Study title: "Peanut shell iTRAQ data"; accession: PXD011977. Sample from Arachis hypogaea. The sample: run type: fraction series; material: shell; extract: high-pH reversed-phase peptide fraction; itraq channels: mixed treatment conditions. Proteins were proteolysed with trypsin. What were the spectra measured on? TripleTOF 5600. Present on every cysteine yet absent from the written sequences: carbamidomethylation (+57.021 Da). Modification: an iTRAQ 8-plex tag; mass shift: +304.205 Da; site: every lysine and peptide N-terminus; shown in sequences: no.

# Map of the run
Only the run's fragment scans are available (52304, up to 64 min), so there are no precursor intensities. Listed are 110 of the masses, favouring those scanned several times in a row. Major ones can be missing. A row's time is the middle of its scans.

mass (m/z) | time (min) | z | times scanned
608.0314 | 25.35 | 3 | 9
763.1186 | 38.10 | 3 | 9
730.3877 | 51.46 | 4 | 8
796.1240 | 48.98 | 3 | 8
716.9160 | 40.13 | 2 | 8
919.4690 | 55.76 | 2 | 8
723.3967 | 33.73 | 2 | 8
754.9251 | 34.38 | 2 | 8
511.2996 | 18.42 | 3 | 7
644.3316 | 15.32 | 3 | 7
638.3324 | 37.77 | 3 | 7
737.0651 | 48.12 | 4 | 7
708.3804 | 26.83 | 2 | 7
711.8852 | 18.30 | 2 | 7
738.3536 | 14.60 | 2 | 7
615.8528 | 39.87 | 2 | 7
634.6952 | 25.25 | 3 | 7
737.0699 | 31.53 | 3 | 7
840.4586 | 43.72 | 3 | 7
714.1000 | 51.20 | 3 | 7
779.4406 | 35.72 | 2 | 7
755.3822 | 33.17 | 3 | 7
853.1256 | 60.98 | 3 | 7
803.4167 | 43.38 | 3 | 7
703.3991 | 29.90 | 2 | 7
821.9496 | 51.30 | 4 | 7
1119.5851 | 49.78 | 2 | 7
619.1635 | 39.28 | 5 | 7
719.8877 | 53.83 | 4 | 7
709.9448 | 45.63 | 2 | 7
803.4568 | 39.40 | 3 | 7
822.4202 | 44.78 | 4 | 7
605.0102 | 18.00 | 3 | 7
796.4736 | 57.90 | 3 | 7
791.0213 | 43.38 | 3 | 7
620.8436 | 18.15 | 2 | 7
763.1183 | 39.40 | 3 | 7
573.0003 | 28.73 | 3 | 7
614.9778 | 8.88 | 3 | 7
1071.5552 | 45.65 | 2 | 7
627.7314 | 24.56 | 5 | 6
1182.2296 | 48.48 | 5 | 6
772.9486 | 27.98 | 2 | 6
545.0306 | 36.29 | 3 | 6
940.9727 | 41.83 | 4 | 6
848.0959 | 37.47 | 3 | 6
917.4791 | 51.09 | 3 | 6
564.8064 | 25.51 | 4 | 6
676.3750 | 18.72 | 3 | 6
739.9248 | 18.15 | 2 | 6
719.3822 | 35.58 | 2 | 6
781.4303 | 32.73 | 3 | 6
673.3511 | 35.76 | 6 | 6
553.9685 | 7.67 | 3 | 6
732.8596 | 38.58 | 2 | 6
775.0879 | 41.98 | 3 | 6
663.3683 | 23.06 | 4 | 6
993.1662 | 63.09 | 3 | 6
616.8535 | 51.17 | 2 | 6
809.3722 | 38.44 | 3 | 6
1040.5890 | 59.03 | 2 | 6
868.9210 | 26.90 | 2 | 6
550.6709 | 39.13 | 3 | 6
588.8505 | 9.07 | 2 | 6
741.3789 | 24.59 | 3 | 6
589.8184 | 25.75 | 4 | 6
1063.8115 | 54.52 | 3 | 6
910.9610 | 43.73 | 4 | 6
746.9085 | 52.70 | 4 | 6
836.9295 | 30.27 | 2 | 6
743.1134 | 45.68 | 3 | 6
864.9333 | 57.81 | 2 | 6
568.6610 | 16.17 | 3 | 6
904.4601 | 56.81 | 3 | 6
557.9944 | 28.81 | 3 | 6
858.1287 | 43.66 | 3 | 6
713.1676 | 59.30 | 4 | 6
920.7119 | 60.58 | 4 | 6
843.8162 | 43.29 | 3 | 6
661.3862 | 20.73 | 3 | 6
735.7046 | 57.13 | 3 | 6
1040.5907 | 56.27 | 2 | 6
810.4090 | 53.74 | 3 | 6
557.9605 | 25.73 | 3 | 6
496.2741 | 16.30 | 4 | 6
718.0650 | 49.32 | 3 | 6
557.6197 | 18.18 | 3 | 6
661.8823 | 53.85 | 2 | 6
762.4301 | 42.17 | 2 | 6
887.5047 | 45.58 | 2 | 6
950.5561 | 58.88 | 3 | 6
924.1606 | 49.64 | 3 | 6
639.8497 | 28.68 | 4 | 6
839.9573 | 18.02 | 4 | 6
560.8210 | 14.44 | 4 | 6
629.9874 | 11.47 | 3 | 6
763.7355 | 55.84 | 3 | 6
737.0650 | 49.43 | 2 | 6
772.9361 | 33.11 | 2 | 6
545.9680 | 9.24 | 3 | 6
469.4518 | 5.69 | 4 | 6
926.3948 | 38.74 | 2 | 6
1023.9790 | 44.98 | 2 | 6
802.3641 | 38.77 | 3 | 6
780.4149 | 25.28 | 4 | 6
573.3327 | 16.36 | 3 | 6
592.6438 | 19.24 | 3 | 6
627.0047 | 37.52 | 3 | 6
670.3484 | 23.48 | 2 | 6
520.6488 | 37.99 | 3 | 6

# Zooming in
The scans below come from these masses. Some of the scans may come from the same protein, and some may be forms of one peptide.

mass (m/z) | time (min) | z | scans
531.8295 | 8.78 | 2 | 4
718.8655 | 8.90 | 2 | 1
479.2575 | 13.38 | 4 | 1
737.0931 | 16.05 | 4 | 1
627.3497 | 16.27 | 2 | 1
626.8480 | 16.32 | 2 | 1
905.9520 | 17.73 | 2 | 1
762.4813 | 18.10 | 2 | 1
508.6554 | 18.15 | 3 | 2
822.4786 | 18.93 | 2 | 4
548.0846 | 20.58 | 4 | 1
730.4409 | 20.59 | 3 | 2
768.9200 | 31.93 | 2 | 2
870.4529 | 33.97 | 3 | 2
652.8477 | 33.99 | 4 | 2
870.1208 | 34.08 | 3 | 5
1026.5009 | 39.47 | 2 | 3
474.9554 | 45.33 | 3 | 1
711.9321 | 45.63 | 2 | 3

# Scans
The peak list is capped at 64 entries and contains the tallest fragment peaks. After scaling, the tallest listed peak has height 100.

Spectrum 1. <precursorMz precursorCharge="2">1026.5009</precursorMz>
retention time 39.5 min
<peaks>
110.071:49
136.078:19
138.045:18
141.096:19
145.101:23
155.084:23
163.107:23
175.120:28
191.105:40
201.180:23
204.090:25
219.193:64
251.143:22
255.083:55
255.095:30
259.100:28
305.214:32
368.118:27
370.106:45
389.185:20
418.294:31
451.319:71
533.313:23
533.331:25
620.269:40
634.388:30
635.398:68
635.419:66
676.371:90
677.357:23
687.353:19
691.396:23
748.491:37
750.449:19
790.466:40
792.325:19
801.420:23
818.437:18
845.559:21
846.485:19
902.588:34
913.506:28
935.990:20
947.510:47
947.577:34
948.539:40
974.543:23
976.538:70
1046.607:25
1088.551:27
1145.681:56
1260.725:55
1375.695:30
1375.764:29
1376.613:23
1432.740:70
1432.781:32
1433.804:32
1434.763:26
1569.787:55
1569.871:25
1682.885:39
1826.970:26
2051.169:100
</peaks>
Assignment: none found

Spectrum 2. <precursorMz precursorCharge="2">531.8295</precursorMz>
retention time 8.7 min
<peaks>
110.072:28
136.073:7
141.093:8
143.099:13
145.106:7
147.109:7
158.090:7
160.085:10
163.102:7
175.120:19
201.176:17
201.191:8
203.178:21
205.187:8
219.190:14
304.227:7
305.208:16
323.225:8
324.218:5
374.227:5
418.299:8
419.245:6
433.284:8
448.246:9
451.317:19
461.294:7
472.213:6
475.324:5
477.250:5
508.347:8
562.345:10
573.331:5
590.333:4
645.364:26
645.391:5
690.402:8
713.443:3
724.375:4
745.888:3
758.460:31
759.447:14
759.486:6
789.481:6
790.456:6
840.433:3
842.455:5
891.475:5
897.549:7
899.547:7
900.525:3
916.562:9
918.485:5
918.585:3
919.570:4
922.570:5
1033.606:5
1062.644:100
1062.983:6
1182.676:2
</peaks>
Assignment: IGSAGVVR
P(correct): 70%
Alternative assignments: LGSQVVR, 5%
More than one peptide fits the precursor and some of the fragments.
Interpreted peaks (top candidate): y1-NH3 (158.090); y1 (175.120); b1 (418.299); b2 (475.324); b3 (562.345); y7 (645.364); b5 (690.402); b6 (789.481)

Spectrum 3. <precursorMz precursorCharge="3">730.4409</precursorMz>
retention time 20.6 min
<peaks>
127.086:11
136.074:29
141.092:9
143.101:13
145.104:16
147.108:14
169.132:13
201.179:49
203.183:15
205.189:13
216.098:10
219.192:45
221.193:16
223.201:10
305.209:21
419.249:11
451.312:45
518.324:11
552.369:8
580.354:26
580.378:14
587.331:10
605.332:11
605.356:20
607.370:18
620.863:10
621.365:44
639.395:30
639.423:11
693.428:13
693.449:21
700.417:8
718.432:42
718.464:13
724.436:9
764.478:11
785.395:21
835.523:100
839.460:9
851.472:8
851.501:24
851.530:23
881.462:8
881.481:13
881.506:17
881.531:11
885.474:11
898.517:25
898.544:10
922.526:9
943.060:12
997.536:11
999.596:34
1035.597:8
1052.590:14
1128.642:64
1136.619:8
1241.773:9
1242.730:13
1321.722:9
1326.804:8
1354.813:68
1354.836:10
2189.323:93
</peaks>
Assignment: FKDEIIPVSTK
P(correct): 99%
Alternative assignments: n/a
Interpreted peaks: whole tag (305.209); y1 (451.312); y2 (552.369); b5²⁺ (621.365); y3 (639.395); precursor-H2O³⁺ (724.436); y5 (835.523); b3 (999.596); b4 (1128.642); b6 (1354.813); precursor (2189.323)

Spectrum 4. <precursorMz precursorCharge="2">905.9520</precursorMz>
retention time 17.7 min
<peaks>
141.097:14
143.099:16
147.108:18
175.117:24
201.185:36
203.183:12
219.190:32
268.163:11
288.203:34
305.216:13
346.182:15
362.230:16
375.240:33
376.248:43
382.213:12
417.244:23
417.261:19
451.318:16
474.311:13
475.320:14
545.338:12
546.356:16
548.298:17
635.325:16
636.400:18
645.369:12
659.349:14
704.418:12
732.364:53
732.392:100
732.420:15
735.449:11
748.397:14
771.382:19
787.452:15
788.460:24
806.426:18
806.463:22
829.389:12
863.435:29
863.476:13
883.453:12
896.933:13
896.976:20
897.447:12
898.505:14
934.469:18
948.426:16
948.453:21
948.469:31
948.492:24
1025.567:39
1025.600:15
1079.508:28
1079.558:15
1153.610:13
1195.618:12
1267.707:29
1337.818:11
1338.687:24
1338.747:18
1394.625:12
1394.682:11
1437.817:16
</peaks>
Assignment: GGESIDTN(deam)SLDELR
P(correct): 99%
Alternative assignments: n/a
Interpreted peaks: y1 (175.117); y2 (288.203); b1 (362.230); y3 (417.244); b3 (548.298); b4 (635.325); y5 (645.369); y6 (732.392); y7-H2O (829.389); b6 (863.435); precursor-H2O²⁺ (896.933); precursor-NH3²⁺ (897.447); y8 (948.469); b8 (1079.508); b11 (1394.682)

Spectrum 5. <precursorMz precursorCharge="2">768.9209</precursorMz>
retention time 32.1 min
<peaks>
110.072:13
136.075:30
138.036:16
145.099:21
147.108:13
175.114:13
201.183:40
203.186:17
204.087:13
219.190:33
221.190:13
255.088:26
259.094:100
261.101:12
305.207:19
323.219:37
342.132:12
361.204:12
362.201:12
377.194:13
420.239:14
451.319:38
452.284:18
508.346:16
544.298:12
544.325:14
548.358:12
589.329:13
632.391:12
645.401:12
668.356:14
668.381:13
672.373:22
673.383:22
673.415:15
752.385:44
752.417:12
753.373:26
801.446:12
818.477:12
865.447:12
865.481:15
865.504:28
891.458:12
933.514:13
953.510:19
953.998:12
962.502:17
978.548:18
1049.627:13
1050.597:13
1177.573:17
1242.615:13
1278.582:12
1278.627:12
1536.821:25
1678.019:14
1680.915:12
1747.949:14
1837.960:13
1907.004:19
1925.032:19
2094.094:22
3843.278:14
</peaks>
Assignment: unassigned

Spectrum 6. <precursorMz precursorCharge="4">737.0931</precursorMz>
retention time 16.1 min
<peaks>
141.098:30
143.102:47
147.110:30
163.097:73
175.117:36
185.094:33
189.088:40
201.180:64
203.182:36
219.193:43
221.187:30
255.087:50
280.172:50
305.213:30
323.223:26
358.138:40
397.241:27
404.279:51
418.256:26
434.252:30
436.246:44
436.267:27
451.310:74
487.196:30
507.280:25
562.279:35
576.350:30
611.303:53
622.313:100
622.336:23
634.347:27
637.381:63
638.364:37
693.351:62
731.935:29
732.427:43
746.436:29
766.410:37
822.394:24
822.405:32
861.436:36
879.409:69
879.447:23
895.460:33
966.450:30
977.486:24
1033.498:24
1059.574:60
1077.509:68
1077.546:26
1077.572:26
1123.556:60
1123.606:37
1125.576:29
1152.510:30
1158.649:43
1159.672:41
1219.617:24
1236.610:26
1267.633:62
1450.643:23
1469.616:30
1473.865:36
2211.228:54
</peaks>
Assignment: MADAEGSSN(deam)GGGEPSVAPMEEGEK
P(correct): 85%
Alternative assignments: MADAEGSSNGGGEPSVAPMEEGEK selected as M+1, 5%
A deamidated peptide is hard to tell from a heavier isotope of the unmodified one.
Interpreted peaks (top candidate): whole tag (305.213); int(PME) (358.138); b1 (436.246); y1 (451.310); b2 (507.280); y7²⁺ (562.279); b3 (622.313); y3 (637.381); b4 (693.351); y4 (766.410); b5 (822.394); b6 (879.409); y5 (895.460); b7 (966.450); y7 (1123.556)

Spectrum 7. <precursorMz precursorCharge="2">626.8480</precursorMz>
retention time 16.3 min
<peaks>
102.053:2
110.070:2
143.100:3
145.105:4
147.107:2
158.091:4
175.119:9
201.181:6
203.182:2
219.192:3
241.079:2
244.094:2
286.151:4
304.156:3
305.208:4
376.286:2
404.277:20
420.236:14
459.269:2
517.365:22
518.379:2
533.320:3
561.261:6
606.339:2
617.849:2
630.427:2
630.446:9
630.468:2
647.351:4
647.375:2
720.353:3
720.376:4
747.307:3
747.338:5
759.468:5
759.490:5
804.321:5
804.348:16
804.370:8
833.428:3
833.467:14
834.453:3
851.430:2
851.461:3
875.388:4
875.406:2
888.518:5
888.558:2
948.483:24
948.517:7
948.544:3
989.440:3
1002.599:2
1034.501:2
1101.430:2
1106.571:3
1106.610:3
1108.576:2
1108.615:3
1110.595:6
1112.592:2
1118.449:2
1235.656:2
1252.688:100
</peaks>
Assignment: DINFGVGAR
P(correct): 99%
Alternative assignments: n/a
Interpreted peaks: y1-NH3 (158.091); y1 (175.119); y3-NH3 (286.151); b1 (420.236); y5 (459.269); b2 (533.320); y6 (606.339); precursor-H2O²⁺ (617.849); b3 (647.375); y7 (720.376); y8 (833.467); b5 (851.461)
Likely interfering peptide: VLLEENAGGEQEER (3+), giving b2 (517.365); y4 (561.261); b4 (759.490); y7 (804.348); y8 (875.388)

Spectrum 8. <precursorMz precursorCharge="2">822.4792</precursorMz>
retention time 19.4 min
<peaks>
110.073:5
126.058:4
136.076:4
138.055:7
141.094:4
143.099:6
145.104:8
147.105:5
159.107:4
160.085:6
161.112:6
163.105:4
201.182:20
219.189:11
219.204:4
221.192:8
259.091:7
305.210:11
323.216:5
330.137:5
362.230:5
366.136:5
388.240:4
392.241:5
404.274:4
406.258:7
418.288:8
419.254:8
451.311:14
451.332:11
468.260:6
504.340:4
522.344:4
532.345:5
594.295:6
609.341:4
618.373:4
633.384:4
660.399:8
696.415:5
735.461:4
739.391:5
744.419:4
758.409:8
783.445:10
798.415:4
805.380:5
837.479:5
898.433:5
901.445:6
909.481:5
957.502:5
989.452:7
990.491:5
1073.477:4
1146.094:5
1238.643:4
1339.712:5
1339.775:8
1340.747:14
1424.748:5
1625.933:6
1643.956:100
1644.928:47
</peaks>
Assignment: no peptide assigned

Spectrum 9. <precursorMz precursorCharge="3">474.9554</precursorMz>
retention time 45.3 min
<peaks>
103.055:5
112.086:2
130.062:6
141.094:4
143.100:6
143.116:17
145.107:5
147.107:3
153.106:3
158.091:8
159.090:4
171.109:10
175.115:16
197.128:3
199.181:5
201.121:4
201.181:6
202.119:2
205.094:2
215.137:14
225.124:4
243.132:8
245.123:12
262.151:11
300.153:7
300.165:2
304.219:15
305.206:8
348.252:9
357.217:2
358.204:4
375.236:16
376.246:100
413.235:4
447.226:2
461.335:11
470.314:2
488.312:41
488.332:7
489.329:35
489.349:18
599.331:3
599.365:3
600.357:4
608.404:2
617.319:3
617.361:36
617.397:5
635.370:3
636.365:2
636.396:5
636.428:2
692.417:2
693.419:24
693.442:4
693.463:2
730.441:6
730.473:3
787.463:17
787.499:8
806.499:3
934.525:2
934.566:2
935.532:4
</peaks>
Assignment: ALFGIELISR
P(correct): 99%
Alternative assignments: n/a
Interpreted peaks: R-NH3 immonium (112.086); y1-NH3 (158.091); y1 (175.115); int(IS) (201.121); int(FG) (205.094); int(IE-CO) (215.137); int(IE) (243.132); y2-NH3 (245.123); y2 (262.151); int(GIE) (300.153); a1 (348.252); y6-NH3²⁺ (357.217); y3-NH3 (358.204); y3 (375.236); b1 (376.246); int(GIEL) (413.235); a2 (461.335); y4-H2O (470.314); y4 (488.312); b2 (489.329); a3 (608.404); y5 (617.361); b3 (636.396); b4 (693.419); y6 (730.441); y7 (787.463); b5 (806.499); y8 (934.525); b6 (935.532)

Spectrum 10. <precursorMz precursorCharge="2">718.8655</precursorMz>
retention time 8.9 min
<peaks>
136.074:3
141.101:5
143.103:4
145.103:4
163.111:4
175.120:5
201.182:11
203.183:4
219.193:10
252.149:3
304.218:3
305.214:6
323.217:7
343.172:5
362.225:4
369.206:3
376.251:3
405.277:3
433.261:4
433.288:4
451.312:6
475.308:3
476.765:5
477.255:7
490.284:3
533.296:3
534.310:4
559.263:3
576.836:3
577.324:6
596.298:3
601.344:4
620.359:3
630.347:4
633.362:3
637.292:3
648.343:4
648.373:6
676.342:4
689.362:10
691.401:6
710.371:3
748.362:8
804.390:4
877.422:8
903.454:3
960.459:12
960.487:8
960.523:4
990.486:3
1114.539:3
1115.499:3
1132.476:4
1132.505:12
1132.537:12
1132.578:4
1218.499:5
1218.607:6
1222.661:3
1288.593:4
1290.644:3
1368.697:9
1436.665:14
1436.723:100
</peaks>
Assignment: GDGVDELSNAR
P(correct): 90%
Alternative assignments: n/a
Interpreted peaks: y1 (175.120); whole tag (305.214); y3-NH3 (343.172); b2 (477.255); b4 (633.362); y6 (689.362); precursor-NH3²⁺ (710.371); y7 (804.390); b6 (877.422); y8 (903.454); y9 (960.487); b7 (990.486)

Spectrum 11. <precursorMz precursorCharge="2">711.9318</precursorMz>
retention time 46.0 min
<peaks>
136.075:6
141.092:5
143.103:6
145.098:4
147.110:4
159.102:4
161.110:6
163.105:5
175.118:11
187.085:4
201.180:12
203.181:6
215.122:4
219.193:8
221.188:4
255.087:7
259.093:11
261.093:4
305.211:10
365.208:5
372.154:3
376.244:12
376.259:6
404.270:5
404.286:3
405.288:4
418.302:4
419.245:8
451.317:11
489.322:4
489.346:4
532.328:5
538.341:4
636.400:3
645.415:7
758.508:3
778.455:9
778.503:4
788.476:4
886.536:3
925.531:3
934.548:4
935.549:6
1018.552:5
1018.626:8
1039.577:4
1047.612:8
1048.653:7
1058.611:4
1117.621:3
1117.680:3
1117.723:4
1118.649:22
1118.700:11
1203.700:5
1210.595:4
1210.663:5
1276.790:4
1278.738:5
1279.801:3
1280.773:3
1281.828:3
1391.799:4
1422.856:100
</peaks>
Same neutral mass as scan 9, at another charge. Shared peaks include scan 9's b1, b3, b6 and y1.
Assignment: ALFGIELISR
P(correct): 90%
Alternative assignments: n/a
Interpreted peaks: y1 (175.118); whole tag (305.211); b1 (376.244); b3 (636.400); y8 (934.548); b6 (935.549); y9 (1047.612); b7 (1048.653); precursor (1422.856)

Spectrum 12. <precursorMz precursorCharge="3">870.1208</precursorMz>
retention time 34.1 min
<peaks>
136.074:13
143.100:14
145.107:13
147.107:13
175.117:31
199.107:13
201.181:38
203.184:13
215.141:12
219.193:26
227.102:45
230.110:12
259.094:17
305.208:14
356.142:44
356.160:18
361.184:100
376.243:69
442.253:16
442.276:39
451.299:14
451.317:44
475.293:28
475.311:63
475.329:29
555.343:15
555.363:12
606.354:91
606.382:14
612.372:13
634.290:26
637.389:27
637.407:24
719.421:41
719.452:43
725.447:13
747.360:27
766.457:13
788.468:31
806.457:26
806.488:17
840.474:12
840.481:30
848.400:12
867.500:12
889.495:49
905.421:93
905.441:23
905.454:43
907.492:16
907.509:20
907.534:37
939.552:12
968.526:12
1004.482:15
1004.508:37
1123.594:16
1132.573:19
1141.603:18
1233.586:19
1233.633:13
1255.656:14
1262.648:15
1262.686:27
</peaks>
Assignment: AVMISTPEEITQVGTISAN(deam)GER
P(correct): 98%
Alternative assignments: n/a
Interpreted peaks: y1 (175.117); int(TP) (199.107); int(PE) (227.102); int(EE) (259.094); y3 (361.184); b1 (376.243); b2 (475.311); b3 (606.354); y6 (634.290); b4 (719.452); y7 (747.360); b5-H2O (788.468); b5 (806.488); y8 (848.400); b6-H2O (889.495); y9 (905.441); b6 (907.534); y10 (1004.508); y11 (1132.573); y12 (1233.586); b9 (1262.648)

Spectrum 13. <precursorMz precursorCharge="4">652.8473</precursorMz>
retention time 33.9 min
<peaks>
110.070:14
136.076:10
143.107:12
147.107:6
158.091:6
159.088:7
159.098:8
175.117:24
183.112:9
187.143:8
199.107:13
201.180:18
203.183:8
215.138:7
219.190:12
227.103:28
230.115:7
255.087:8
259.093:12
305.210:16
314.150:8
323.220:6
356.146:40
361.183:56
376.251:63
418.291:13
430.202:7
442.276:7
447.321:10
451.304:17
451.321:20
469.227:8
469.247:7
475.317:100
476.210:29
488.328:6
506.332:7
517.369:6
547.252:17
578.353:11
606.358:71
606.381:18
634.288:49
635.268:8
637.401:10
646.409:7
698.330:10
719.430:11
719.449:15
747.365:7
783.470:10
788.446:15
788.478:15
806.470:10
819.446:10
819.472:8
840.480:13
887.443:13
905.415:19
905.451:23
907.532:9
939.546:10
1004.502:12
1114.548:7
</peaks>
The same neutral mass as scan 12, in a different charge state and at about the same time. Recurring here: scan 12's b4, b5, b6, y1, y3, y6, y7 and y10.
Assignment: AVMISTPEEITQVGTISAN(deam)GER
P(correct): 85%
Alternative assignments: n/a
Interpreted peaks: y1-NH3 (158.091); y1 (175.117); int(IT-CO) (187.143); int(TP) (199.107); int(IT) (215.138); int(PE) (227.103); int(TQ) (230.115); int(EE) (259.093); int(PEE) (356.146); y3 (361.183); b1 (376.251); a2 (447.321); int(PEEI) (469.227); b2 (475.317); y4 (476.210); y5 (547.252); a3 (578.353); b3 (606.358); y6 (634.288); b4 (719.449); y7 (747.365); b5-H2O (788.478); b5 (806.470); y9 (905.415); b6 (907.532); y10 (1004.502); y11-H2O (1114.548)

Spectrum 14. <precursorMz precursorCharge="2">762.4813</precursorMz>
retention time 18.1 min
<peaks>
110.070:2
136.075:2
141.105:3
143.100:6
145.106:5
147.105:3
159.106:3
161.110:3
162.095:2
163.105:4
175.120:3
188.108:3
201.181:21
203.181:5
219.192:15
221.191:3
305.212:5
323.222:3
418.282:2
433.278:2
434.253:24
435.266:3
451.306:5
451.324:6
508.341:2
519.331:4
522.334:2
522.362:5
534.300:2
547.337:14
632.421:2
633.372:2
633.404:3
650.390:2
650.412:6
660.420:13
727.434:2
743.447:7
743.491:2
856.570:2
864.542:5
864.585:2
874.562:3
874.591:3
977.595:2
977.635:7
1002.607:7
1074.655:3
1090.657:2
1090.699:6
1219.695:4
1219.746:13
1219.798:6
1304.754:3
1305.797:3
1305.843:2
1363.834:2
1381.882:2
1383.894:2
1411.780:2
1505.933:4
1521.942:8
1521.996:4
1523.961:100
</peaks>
Assignment: EILTIQAK
P(correct): 99%
Alternative assignments: n/a
Interpreted peaks: whole tag (305.212); b1 (434.253); y1 (451.324); y2 (522.362); b2 (547.337); a3 (632.421); y3 (650.412); b3 (660.420); b4-H2O (743.447); y5 (864.542); b5 (874.562); y6 (977.635); b6 (1002.607); y7 (1090.699); precursor (1523.961)

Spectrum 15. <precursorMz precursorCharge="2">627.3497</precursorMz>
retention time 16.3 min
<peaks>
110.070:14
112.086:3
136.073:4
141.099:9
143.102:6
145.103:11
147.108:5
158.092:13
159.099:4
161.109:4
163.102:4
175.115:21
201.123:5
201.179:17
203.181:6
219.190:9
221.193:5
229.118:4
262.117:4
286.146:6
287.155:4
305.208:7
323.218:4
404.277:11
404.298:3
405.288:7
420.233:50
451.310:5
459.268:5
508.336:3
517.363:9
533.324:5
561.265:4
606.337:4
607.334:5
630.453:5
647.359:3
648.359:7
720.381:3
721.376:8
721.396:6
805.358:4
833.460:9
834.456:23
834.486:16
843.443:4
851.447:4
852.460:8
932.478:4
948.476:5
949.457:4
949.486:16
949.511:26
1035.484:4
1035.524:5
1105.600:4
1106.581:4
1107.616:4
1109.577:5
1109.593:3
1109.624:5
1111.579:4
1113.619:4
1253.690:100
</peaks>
Assignment: DINFGVGAR selected as M+1
P(correct): 99%
Alternative assignments: n/a
Interpreted peaks: R-NH3 immonium (112.086); y1-NH3 (158.092); y3-NH3 (286.146); b1 (420.233); y5 (459.268); b2 (533.324); y6 (606.337); b3 (647.359); b3 M+1 (648.359); y7 (720.381); y8 (833.460); b5 (851.447)

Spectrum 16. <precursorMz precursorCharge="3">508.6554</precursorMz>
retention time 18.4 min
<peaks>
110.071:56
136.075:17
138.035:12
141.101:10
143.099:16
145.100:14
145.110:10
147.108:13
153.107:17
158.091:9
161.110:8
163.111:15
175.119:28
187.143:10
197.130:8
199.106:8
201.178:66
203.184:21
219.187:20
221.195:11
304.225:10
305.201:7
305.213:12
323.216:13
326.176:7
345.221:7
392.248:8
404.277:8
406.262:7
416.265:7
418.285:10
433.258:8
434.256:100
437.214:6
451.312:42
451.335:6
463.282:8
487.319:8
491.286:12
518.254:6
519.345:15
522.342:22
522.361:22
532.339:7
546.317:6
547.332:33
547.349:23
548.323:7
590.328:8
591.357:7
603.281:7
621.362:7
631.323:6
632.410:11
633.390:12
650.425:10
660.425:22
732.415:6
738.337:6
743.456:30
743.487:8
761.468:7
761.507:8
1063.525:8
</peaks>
The same neutral mass as scan 14, in a different charge state and at about the same time. Shared peaks include that scan's b1, b2, b3, y1, y2 and y3.
Assignment: EILTIQAK
P(correct): 99%
Alternative assignments: n/a
Interpreted peaks: whole tag (305.213); a1 (406.262); b1 (434.256); y1 (451.312); a2 (519.345); y2 (522.361); b2 (547.332); y3-NH3 (633.390); y3 (650.425); b3 (660.425); b4-H2O (743.456); b4 (761.468)

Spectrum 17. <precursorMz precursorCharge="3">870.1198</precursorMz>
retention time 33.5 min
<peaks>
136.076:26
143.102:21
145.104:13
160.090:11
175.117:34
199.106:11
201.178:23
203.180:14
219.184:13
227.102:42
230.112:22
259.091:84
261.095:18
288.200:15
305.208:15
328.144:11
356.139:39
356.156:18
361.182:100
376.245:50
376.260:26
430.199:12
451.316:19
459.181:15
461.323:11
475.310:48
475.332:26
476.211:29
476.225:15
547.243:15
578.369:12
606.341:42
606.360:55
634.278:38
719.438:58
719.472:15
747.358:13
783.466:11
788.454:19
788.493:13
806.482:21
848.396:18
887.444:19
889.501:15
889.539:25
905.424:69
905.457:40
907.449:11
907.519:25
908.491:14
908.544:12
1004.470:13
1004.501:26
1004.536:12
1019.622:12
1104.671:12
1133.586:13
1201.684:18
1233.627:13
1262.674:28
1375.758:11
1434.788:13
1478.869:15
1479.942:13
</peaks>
Same precursor as scan 12. The peaks in common include scan 12's b9, y1, y3, y6, y7, y8, y9 and y10.
Assignment: AVMISTPEEITQVGTISAN(deam)GER
P(correct): 99%
Alternative assignments: n/a
Interpreted peaks: y1 (175.117); int(TP) (199.106); int(PE) (227.102); int(TQ) (230.112); int(EE) (259.091); y3 (361.182); b1 (376.245); y4-NH3 (459.181); b2 (475.310); y4 (476.211); y5 (547.243); a3 (578.369); b3 (606.360); y6 (634.278); b4 (719.438); y7 (747.358); b5-H2O (788.454); b5 (806.482); y8 (848.396); b6-H2O (889.501); y9 (905.424); b6 (907.519); y10 (1004.501); y12 (1233.627); b9 (1262.674); b10 (1375.758)

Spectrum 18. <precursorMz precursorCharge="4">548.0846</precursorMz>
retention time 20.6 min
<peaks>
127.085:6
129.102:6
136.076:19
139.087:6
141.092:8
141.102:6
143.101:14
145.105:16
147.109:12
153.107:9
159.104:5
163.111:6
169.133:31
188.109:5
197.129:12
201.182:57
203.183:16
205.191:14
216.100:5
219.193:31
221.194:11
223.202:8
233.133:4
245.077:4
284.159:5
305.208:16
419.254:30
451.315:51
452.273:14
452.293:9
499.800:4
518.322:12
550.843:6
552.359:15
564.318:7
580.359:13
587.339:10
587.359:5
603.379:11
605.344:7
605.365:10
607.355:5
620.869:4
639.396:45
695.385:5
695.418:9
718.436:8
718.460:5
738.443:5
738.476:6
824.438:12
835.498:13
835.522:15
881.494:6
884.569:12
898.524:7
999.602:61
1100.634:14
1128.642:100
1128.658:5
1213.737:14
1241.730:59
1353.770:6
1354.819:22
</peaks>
Same neutral mass as scan 3, in a different charge state and at about the same time. Shared peaks include scan 3's b3, b4, b6, y1, y2, y3 and y5.
Assignment: FKDEIIPVSTK
P(correct): 99%
Alternative assignments: n/a
Interpreted peaks: int(PVS) (284.159); y1 (451.315); b1 (452.273); y2 (552.359); y8-NH3²⁺ (587.359); y3 (639.396); y4 (738.476); y5 (835.522); b2 (884.569); b3 (999.602); b4 (1128.658); a5 (1213.737); b5 (1241.730); b6 (1354.819)

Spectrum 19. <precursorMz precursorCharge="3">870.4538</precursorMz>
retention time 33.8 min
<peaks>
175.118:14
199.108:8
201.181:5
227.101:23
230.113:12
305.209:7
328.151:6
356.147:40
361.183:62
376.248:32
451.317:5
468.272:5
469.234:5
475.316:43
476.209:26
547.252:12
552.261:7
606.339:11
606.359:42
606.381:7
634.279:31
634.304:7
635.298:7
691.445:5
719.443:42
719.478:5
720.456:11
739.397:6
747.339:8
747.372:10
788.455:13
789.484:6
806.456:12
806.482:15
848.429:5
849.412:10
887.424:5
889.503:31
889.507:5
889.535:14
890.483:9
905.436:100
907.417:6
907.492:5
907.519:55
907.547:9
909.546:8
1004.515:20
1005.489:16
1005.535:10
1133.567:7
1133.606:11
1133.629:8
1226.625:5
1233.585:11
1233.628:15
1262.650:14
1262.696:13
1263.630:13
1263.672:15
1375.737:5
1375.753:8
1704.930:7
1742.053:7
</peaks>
Assignment: AVMISTPEEITQVGTISAN(deam)GER selected as M+1
P(correct): 90%
Alternative assignments: n/a
Interpreted peaks: y1 (175.118); int(TP) (199.108); int(PE) (227.101); int(TQ) (230.113); int(TPE) (328.151); int(PEE) (356.147); y3 (361.183); b1 (376.248); b2 (475.316); y4 (476.209); y5 (547.252); b3 (606.359); y6 (634.279); a4 (691.445); b4 (719.443); y7 (747.372); b5-H2O (788.455); b5 (806.482); y9-H2O (887.424); b6-H2O (889.507); y9 (905.436); b6 (907.519); y10 (1004.515); b8 (1133.629); y12 (1233.628); b9 (1262.650); b10 (1375.737)

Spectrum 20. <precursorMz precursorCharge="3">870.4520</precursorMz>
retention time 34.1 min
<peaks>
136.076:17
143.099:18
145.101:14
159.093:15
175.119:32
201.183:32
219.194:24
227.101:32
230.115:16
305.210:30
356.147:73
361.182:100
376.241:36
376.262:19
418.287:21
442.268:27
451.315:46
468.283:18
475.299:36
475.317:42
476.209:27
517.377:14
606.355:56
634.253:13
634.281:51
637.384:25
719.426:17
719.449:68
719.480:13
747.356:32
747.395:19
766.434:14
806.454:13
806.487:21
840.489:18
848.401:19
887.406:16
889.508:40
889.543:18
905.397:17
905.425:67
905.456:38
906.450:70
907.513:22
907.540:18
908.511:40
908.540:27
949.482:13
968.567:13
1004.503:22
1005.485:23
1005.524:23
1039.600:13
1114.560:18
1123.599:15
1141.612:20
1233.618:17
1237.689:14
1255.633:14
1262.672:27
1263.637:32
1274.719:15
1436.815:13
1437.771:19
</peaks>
Assignment: AVMISTPEEITQVGTISAN(deam)GER selected as M+1
P(correct): 90%
Alternative assignments: n/a
Interpreted peaks: y1 (175.119); whole tag (305.210); int(PEE) (356.147); y3 (361.182); int(ITQV) (442.268); b2 (475.317); y4 (476.209); b3 (606.355); y6 (634.281); b4 (719.449); y7 (747.356); b5 (806.487); y8 (848.401); y9-H2O (887.406); b6-H2O (889.508); y9 (905.425); b6 (907.513); b6 M+1 (908.511); y10 (1004.503); y11-H2O (1114.560); y12 (1233.618); b9 (1262.672)

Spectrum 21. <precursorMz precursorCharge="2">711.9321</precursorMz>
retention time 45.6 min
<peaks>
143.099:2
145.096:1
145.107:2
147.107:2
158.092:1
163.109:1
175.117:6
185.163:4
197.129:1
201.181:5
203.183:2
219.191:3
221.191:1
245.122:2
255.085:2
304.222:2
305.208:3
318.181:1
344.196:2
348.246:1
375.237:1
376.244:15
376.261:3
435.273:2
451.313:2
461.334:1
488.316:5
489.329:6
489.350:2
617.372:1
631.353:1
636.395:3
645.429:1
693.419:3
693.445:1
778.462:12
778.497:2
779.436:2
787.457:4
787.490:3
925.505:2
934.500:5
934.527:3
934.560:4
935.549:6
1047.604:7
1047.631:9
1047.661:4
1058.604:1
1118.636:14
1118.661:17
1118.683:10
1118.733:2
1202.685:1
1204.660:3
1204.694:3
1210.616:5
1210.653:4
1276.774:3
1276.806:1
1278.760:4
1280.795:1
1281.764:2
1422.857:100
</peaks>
Same precursor as scan 11 and at about the same time. Shared peaks include scan 11's b1, b3, b6, y1, y8 and y9.
Assignment: ALFGIELISR
P(correct): 99%
Alternative assignments: n/a
Interpreted peaks: y1-NH3 (158.092); y1 (175.117); y2-NH3 (245.122); whole tag (305.208); int(LFG) (318.181); a1 (348.246); y3 (375.237); b1 (376.244); a2 (461.334); y4 (488.316); b2 (489.329); y5 (617.372); b3 (636.395); b4 (693.419); y7 (787.457); y8 (934.527); b6 (935.549); y9 (1047.631); precursor (1422.857)

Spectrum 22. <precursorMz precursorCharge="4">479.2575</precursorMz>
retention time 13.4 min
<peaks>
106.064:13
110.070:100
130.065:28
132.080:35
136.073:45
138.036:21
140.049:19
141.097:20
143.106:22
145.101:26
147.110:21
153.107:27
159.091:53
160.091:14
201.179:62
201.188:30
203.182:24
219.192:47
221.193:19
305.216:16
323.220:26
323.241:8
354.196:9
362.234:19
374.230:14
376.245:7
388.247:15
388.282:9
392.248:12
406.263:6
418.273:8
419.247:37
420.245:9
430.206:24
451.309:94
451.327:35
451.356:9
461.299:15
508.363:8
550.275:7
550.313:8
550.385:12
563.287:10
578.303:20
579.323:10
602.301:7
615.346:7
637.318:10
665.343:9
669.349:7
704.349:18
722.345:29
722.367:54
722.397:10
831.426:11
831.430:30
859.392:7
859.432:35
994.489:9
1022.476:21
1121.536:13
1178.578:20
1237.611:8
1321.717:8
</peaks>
Assignment: SADSGHYVGWVK
P(correct): 90%
Alternative assignments: n/a
Interpreted peaks: H immonium (110.070); Y immonium (136.073); W immonium (159.091); b1 (392.248); b6²⁺ (430.206); y1 (451.309); a3 (550.313); y2 (550.385); b3 (578.303); b4 (665.343); b5-H2O (704.349); b5 (722.367); a6 (831.426); b6 (859.432); a7 (994.489); b7 (1022.476); b8 (1121.536); b9 (1178.578)

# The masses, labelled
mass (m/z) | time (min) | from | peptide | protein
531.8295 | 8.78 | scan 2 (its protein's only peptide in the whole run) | IGSAGVVR (uncertain) | RING-type E3 ubiquitin transferase (A0A445CM38), if the peptide is right (rests on one peptide)
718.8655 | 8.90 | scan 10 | GDGVDELSNAR | PKT
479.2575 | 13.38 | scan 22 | SADSGHYVGWVK | Ubiquitin carboxyl-terminal hydrolase (A0A445BPI7)
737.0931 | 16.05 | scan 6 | MADAEGSSN(deam)GGGEPSVAPMEEGEK | Ubiquitin carboxyl-terminal hydrolase (A0A445BPI7)
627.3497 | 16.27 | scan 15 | DINFGVGAR selected as M+1 | Chaperonin CPN60-like 2 (A0A444XD96)
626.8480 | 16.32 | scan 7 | DINFGVGAR | Chaperonin CPN60-like 2 (A0A444XD96)
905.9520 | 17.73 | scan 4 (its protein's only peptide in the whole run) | GGESIDTN(deam)SLDELR | Single-stranded DNA-binding protein (A0A445ED05) (rests on one peptide)
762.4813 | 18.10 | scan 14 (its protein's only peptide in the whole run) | EILTIQAK | Nudix hydrolase domain-containing protein (A0A445DL13) (rests on one peptide)
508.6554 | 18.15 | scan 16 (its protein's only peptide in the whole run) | EILTIQAK | Nudix hydrolase domain-containing protein (A0A445DL13) (rests on one peptide)
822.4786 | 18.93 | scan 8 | unknown | -
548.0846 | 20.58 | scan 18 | FKDEIIPVSTK | PKT
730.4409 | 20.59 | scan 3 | FKDEIIPVSTK | PKT
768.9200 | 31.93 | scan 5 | unknown | -
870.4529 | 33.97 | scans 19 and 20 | AVMISTPEEITQVGTISAN(deam)GER selected as M+1 | Chaperonin CPN60-like 2 (A0A444XD96)
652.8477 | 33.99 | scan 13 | AVMISTPEEITQVGTISAN(deam)GER | Chaperonin CPN60-like 2 (A0A444XD96)
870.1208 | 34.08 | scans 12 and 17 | AVMISTPEEITQVGTISAN(deam)GER | Chaperonin CPN60-like 2 (A0A444XD96)
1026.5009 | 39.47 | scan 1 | unknown | -
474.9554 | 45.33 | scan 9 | ALFGIELISR | Ubiquitin carboxyl-terminal hydrolase (A0A445BPI7)
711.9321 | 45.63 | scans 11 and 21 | ALFGIELISR | Ubiquitin carboxyl-terminal hydrolase (A0A445BPI7)

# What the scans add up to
- Scans 3, 10 and 18: 2 peptides of acetyl-CoA C-acyltransferase (PKT, A0A0R4UXQ1). These scans cover residues 235-245 and 440-450 of its 463 residues.
- Scans 6, 9, 11, 21 and 22: 3 peptides of Ubiquitin carboxyl-terminal hydrolase (Ahy_A09g046308, A0A445BPI7). These scans cover residues 227-236, 380-403 and 423-434 of its 480 residues.
- Scans 7, 12, 13, 15, 17, 19 and 20: 2 peptides of Chaperonin CPN60-like 2 (Ahy_B09g095227, A0A444XD96). These scans cover residues 35-43 and 165-186 of its 574 residues.